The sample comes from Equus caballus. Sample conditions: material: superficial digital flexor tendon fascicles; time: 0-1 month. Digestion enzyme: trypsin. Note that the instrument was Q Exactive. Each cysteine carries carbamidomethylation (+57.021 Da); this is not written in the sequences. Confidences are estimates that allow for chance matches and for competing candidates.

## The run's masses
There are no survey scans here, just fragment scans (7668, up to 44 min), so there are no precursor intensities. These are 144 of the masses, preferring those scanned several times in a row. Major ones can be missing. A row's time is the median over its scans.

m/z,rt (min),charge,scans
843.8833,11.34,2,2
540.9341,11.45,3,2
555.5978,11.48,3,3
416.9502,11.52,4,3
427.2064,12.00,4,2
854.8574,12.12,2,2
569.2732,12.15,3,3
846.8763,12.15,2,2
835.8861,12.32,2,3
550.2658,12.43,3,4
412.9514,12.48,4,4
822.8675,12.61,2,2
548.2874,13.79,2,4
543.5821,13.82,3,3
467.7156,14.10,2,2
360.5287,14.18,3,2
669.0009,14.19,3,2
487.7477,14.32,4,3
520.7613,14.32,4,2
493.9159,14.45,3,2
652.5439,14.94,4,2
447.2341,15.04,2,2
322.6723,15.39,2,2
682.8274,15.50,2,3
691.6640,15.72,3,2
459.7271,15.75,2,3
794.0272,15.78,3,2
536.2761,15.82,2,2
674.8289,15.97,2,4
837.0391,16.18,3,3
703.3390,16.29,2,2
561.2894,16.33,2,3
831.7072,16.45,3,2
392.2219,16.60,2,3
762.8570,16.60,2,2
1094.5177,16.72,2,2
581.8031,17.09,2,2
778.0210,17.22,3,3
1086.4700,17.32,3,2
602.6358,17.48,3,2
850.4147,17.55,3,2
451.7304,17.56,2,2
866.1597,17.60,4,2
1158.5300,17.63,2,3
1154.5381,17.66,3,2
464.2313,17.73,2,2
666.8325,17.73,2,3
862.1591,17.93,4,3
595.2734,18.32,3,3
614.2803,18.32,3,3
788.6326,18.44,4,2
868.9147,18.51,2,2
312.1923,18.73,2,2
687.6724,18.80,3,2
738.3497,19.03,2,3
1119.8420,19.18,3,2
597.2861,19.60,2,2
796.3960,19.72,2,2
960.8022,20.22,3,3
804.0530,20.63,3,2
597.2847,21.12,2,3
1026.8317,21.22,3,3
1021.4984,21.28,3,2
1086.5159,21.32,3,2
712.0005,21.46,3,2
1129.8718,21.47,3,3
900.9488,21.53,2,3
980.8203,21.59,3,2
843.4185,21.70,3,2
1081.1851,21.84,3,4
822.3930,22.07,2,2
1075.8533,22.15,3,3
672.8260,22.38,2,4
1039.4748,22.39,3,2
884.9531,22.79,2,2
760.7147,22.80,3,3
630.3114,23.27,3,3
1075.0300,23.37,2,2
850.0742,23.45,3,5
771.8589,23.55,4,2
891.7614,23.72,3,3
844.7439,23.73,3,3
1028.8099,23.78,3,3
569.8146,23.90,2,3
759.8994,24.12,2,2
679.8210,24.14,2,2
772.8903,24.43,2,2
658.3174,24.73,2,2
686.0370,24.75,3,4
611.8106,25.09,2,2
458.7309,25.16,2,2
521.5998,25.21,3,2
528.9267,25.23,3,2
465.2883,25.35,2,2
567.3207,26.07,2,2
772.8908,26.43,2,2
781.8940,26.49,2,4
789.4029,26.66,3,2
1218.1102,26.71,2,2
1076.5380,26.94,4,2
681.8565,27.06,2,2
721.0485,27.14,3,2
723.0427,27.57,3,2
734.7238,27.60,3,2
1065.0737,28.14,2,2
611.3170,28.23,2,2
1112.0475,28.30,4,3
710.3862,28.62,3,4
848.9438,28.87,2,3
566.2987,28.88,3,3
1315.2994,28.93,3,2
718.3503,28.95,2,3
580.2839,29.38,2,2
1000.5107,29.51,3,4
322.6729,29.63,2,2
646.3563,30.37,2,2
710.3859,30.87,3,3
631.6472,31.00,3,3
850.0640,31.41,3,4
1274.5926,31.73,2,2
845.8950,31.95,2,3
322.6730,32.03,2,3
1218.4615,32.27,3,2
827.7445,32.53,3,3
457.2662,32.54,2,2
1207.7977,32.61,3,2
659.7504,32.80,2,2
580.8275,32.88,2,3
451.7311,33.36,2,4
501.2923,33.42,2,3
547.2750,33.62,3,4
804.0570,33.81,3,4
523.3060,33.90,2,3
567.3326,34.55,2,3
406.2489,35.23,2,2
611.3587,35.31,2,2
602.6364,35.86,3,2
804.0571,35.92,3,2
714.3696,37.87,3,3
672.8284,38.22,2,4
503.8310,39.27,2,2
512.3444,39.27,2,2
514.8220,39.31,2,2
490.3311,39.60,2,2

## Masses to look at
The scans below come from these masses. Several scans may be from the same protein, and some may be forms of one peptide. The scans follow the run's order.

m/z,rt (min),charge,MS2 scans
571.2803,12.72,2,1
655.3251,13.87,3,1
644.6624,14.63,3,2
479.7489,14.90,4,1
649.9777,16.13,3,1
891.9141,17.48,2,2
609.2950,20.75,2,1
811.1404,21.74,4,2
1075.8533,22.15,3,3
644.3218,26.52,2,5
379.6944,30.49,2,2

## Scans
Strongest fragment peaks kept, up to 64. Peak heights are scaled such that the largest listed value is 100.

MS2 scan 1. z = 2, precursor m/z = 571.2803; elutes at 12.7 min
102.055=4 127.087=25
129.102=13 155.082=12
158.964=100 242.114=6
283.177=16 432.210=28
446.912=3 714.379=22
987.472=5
Call: GPSGEPGKP[Oxidation]GDK (confidence 35%); else anything else (confidence 65%)
Fragment ions: y4 432.21; y7 714.38; y10 987.47; b2 155.08; b3 242.11; y1-H2O 129.10; a2 127.09; internal PGK 283.18; E immonium 102.06

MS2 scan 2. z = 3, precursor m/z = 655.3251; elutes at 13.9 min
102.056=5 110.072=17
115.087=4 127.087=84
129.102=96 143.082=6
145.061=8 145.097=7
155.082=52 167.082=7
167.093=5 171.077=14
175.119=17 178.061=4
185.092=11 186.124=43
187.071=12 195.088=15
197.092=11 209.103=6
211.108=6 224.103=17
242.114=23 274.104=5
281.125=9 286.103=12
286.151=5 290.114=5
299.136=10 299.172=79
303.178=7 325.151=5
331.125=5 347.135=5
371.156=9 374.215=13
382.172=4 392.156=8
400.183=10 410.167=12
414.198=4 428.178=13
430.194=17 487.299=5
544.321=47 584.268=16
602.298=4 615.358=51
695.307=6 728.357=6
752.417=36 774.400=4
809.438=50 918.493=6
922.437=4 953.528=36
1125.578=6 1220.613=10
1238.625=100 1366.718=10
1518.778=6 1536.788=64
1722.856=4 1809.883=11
Call: unidentified

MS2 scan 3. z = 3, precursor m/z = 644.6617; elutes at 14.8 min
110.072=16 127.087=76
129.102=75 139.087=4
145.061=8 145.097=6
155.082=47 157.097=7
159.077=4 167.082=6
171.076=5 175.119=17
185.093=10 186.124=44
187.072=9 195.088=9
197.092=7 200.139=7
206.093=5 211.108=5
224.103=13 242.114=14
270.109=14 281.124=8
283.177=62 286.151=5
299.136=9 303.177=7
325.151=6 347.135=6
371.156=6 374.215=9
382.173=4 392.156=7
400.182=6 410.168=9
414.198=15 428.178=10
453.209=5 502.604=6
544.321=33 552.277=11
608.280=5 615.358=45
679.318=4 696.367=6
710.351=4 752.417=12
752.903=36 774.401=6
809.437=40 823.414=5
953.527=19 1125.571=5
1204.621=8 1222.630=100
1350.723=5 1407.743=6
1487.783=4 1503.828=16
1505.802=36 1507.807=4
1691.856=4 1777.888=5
Call: not identified

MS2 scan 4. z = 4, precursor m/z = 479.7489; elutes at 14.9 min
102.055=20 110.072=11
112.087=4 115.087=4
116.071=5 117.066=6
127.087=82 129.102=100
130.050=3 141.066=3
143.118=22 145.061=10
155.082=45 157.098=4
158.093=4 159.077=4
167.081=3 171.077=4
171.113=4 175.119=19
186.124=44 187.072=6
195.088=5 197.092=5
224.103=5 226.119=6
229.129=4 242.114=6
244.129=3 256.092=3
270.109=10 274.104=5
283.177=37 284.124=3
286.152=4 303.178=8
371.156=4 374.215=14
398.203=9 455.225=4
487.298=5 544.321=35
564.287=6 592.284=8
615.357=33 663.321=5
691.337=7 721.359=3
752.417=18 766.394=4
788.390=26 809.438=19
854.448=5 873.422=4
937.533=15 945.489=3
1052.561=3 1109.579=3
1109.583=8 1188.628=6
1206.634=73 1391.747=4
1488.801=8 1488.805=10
Call: GPSGEPGKPGDKGHAGLAGAR (confidence 99%)
Fragment ions: y1 175.12; y3 303.18; y4 374.22; y5 487.30; y6 544.32; y7 615.36; y8 752.42; y9 809.44; y10 937.53; y11 1052.56; y12 1109.58; y13 1206.63; y15 1391.75; y16 1488.81; b2 155.08; b3 242.11; y1-NH3 158.09; y2-NH3 229.13; y3-NH3 286.15; y13-H2O 1188.63; b3-H2O 224.10; a2 127.09; internal SG-CO 117.07; internal GL-CO 143.12; internal SG 145.06; internal GE-CO 159.08; internal GL 171.11; internal GK 186.12; internal GE 187.07; internal GH 195.09; internal DK 244.13; internal SGE-H2O 256.09; internal PGD 270.11; internal SGE 274.10; internal PGK 283.18; internal GEP 284.12; internal PSGE 371.16; internal KPGD 398.20; internal PGDKG 455.23; internal PGDKGH 592.28; E immonium 102.06; H immonium 110.07; R-NH3 immonium 112.09

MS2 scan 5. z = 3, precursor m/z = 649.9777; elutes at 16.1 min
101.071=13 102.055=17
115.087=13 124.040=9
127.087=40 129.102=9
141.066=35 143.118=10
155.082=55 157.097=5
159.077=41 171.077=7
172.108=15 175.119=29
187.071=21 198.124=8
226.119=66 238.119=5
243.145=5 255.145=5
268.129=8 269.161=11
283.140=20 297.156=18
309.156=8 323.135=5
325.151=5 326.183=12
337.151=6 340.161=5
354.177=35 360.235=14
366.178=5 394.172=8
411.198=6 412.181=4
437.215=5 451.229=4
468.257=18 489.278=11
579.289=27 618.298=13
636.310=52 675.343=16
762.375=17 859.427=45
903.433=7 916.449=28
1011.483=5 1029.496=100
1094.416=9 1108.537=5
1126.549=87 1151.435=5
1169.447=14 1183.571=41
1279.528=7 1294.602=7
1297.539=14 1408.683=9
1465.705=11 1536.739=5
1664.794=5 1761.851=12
Call: GEPGAAGPQGPP[Oxidation]GPSGEEGKR (confidence 90%)
Fragment ions: y1 175.12; y3 360.24; y4 489.28; y6 675.34; y7 762.38; y8 859.43; y9 916.45; y10 1029.50; y11 1126.55; y12 1183.57; y14 1408.68; y15 1465.71; y16 1536.74; y18 1664.79; y19 1761.85; b2 187.07; b5 412.18; y3-NH3(2+) 172.11; y10-H2O 1011.48; y11-H2O 1108.54; y13-NH3 1294.60; b4-H2O 323.14; b5-H2O 394.17; a2 159.08; internal PG-CO 127.09; internal PG 155.08; internal P[Oxidation]G 171.08; internal PQ-CO 198.12; internal PQ 226.12; internal GPP[Oxidation] 268.13; internal GPQ 283.14; internal PGAA 297.16; internal GPP[Oxidation]G 325.15; internal GPQG 340.16; internal AGPQ 354.18; internal PGAAGP 451.23; Q immonium 101.07; E immonium 102.06

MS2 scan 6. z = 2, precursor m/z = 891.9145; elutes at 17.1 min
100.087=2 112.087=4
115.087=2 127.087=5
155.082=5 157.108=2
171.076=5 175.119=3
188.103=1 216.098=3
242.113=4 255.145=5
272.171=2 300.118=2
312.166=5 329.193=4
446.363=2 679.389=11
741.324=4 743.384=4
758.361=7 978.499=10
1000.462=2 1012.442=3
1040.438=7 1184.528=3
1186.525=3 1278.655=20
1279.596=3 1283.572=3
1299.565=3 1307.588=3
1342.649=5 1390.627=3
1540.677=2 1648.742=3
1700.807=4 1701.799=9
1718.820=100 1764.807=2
Call: GPNGDSGRP[Oxidation]GEP[Oxidation]GLMGPR (confidence 25%); else GPNGDSGRP[Oxidation]GEPGLM[Oxidation]GPR (confidence 10%); else anything else (confidence 65%)
Too few site-determining ions to place the modification firmly.
Fragment ions for the first candidate: y1 175.12; y2 272.17; y3 329.19; y7 743.38; y13 1342.65; b2 155.08; b8 741.32; b11 1040.44; y1-H2O 157.11; y2-NH3 255.15; y3-NH3 312.17; a2 127.09; a11 1012.44; R-NH3 immonium 112.09

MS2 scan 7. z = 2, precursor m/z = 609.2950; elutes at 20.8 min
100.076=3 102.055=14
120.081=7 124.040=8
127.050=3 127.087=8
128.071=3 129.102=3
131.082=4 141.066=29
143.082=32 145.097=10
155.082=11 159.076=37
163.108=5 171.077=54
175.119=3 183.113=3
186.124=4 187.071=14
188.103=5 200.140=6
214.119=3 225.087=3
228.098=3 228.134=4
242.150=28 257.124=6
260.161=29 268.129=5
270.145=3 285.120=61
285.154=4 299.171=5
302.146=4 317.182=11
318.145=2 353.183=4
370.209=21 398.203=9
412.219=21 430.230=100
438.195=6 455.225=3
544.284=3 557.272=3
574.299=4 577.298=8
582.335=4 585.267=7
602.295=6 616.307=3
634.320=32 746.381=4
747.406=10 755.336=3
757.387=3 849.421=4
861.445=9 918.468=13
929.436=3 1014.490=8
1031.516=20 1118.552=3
Call: GEP[Oxidation]GNIGFP[Oxidation]GP[Oxidation]K (confidence 75%); else anything else (confidence 25%)
Fragment ions: y2 260.16; y3 317.18; y4 430.23; y5 577.30; y6 634.32; y7 747.41; y8 861.45; y9 918.47; y10 1031.52; b2 187.07; y1-H2O 129.10; y2-H2O 242.15; y3-H2O 299.17; y4-H2O 412.22; y10-NH3 1014.49; a2 159.08; internal P[Oxidation]GN 285.12; internal GNI 285.15; internal GFP[Oxidation] 318.15; internal P[Oxidation]GNI 398.20; internal P[Oxidation]GNIG 455.23; internal P[Oxidation]GNIGF 602.30; E immonium 102.06; F immonium 120.08

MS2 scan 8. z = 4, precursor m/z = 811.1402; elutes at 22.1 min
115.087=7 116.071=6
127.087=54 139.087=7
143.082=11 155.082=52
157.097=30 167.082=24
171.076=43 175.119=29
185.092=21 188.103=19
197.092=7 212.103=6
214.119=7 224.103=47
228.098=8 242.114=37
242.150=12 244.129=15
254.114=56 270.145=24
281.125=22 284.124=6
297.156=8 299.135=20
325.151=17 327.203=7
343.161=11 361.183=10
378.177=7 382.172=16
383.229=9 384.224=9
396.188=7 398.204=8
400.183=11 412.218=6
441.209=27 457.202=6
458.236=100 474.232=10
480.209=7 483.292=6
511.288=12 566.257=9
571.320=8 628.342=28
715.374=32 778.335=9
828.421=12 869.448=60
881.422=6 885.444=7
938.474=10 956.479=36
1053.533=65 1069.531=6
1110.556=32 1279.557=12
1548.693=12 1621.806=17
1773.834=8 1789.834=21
Call: GPSGPP[Oxidation]GP[Oxidation]DGNKGEP[Oxidation]GVLGAP[Oxidation]GTAGPSGPSGLPGER (confidence 40%); else anything else (confidence 60%)
Fragment ions: y1 175.12; y3 361.18; y4 458.24; y5 571.32; y6 628.34; y7 715.37; y9 869.45; y10 956.48; y11 1053.53; y12 1110.56; b2 155.08; b3 242.11; b4 299.14; b5 396.19; b7 566.26; b14 1279.56; b17 1548.69; b20 1789.83; y4-NH3 441.21; y8-NH3(2+) 398.20; y10-H2O 938.47; b3-H2O 224.10; b4-H2O 281.13; b5-H2O 378.18; a2 127.09; a3 214.12; internal P[Oxidation]G-CO 143.08; internal GV 157.10; internal PS-H2O 167.08; internal P[Oxidation]G 171.08; internal PS 185.09; internal LGA 242.15; internal P[Oxidation]GV 270.15; internal P[Oxidation]GP[Oxidation] 284.12; internal GPP[Oxidation]G 325.15; internal GVLG 327.20; internal AP[Oxidation]GT 343.16; internal P[Oxidation]GVL 383.23; internal P[Oxidation]GTAG 400.18; internal P[Oxidation]GVLGA 511.29

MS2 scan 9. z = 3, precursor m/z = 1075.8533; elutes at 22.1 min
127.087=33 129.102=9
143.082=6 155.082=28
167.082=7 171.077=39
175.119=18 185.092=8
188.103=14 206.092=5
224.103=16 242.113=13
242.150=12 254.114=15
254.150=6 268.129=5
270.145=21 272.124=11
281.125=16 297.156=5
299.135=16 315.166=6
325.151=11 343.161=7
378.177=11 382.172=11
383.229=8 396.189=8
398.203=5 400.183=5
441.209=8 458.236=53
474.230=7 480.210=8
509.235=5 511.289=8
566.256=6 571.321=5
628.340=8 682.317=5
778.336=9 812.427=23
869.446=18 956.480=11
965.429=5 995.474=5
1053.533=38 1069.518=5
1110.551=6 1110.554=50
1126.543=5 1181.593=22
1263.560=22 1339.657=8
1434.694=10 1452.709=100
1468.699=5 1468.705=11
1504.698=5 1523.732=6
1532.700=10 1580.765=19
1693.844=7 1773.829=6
Call: GPSGPP[Oxidation]GPDGNKGEP[Oxidation]GVLGAP[Oxidation]GTAGPSGPSGLPGER (confidence 75%); else anything else (confidence 25%)
Fragment ions: y1 175.12; y4 458.24; y5 571.32; y6 628.34; y8 812.43; y9 869.45; y10 956.48; y11 1053.53; y12 1110.55; y13 1181.59; y15 1339.66; y16 1452.71; y17 1523.73; y18 1580.77; y19 1693.84; b2 155.08; b3 242.11; b4 299.14; b5 396.19; b6 509.24; b7 566.26; b9 778.34; b14 1263.56; b17 1532.70; b20 1773.83; y4-NH3 441.21; y8-NH3(2+) 398.20; y16-H2O 1434.69; b3-H2O 224.10; b4-H2O 281.13; b5-H2O 378.18; a2 127.09; a17 1504.70; internal P[Oxidation]G-CO 143.08; internal PS-H2O 167.08; internal P[Oxidation]G 171.08; internal PS 185.09; internal LGA 242.15; internal P[Oxidation]GT-H2O 254.11; internal GPP[Oxidation] 268.13; internal P[Oxidation]GV 270.15; internal P[Oxidation]GT 272.12; internal KGE-H2O 297.16; internal KGE 315.17; internal GPP[Oxidation]G 325.15; internal AP[Oxidation]GT 343.16; internal P[Oxidation]GVL 383.23; internal P[Oxidation]GTAG 400.18; internal PP[Oxidation]GPD 480.21; internal P[Oxidation]GVLGA 511.29

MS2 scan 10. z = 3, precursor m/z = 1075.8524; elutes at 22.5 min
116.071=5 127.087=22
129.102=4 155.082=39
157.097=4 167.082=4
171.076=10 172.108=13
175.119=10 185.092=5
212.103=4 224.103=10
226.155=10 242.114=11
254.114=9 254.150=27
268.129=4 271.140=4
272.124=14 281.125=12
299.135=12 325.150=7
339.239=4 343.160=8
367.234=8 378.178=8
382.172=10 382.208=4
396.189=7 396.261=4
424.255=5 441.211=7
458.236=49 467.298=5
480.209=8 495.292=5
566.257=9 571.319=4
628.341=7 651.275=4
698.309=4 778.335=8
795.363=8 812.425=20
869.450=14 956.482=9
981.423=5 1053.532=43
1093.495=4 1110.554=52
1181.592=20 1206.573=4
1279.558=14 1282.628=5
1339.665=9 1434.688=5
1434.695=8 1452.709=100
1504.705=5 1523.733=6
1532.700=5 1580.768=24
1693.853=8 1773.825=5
Call: GPSGPP[Oxidation]GP[Oxidation]DGNKGEPGVLGAP[Oxidation]GTAGPSGPSGLPGER (confidence 60%); else GPSGPP[Oxidation]GPDGNKGEP[Oxidation]GVLGAP[Oxidation]GTAGPSGPSGLPGER (confidence 10%); else anything else (confidence 30%)
Too few site-determining ions to place the modification firmly.
Fragment ions for the first candidate: y1 175.12; y4 458.24; y5 571.32; y6 628.34; y8 812.43; y9 869.45; y10 956.48; y11 1053.53; y12 1110.55; y13 1181.59; y15 1339.67; y16 1452.71; y17 1523.73; y18 1580.77; y19 1693.85; b2 155.08; b3 242.11; b4 299.14; b5 396.19; b7 566.26; b12 1093.50; b14 1279.56; b17 1532.70; y4-NH3 441.21; y16-H2O 1434.70; b3-H2O 224.10; b4-H2O 281.13; b5-H2O 378.18; a2 127.09; a4 271.14; a17 1504.71; internal GV-CO 129.10; internal GV 157.10; internal PS-H2O 167.08; internal P[Oxidation]G 171.08; internal PS 185.09; internal P[Oxidation]GT-H2O 254.11; internal PGV 254.15; internal GPP[Oxidation] 268.13; internal P[Oxidation]GT 272.12; internal GPP[Oxidation]G 325.15; internal AP[Oxidation]GT 343.16; internal PGVL 367.23; internal PGVLG 424.26; internal PGVLGA 495.29

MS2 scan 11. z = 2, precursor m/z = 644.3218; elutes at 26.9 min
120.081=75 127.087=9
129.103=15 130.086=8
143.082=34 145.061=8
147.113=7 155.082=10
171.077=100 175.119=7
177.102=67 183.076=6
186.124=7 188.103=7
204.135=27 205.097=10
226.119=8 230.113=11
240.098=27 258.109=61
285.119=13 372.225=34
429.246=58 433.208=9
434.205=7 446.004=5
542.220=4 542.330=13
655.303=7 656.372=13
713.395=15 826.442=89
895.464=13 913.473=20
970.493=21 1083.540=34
Call: GFP[Oxidation]GSP[Oxidation]GNIGPAGK (confidence 90%)
Fragment ions: y1 147.11; y2 204.14; y4 372.23; y5 429.25; y6 542.33; y7 656.37; y8 713.40; y9 826.44; y10 913.47; y11 970.49; y12 1083.54; b2 205.10; y1-H2O 129.10; y1-NH3 130.09; y2-H2O 186.12; y10-H2O 895.46; a2 177.10; internal GP-CO 127.09; internal P[Oxidation]G-CO 143.08; internal GS 145.06; internal GP 155.08; internal P[Oxidation]G 171.08; internal GPA 226.12; internal P[Oxidation]GS-H2O 240.10; internal P[Oxidation]GS 258.11; internal P[Oxidation]GN 285.12; internal P[Oxidation]GSP[Oxidation]GN 542.22; F immonium 120.08

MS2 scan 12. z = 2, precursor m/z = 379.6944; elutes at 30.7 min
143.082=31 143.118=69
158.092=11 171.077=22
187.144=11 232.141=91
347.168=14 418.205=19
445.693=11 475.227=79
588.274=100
Call: GLP[Oxidation]GADGR (confidence 90%)
Fragment ions: y2 232.14; y3 347.17; y4 418.21; y5 475.23; y6 588.27; y1-NH3 158.09; a2 143.12; internal P[Oxidation]G-CO 143.08; internal P[Oxidation]G 171.08

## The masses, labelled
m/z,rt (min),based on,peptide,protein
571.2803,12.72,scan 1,GPSGEPGKP[Oxidation]GDK (only a guess),"COL1A2, if the peptide is right"
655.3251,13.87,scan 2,unknown,-
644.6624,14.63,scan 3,unknown,-
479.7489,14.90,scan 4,GPSGEPGKPGDKGHAGLAGAR,COL1A2
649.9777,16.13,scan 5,GEPGAAGPQGPP[Oxidation]GPSGEEGKR,COL1A2
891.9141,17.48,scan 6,GPNGDSGRP[Oxidation]GEP[Oxidation]GLMGPR (only a guess),"COL1A2, if the peptide is right"
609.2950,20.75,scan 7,GEP[Oxidation]GNIGFP[Oxidation]GP[Oxidation]K (uncertain),"COL1A2, if the peptide is right"
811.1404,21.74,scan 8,GPSGPP[Oxidation]GP[Oxidation]DGNKGEP[Oxidation]GVLGAP[Oxidation]GTAGPSGPSGLPGER (only a guess),"COL1A2, if the peptide is right"
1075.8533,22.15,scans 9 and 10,GPSGPP[Oxidation]GPDGNKGEP[Oxidation]GVLGAP[Oxidation]GTAGPSGPSGLPGER (uncertain),"COL1A2, if the peptide is right"
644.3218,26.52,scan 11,GFP[Oxidation]GSP[Oxidation]GNIGPAGK,COL1A2
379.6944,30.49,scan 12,GLP[Oxidation]GADGR,COL1A2

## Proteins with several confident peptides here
- Scans 4, 5, 11 and 12: 4 peptides of Collagen type I alpha 2 chain (COL1A2, F6RTI8). These scans cover residues 359-379, 404-411, 449-462 and 497-517 of its 1364 residues. Scans 1, 6, 7, 8, 9 and 10 may belong here too.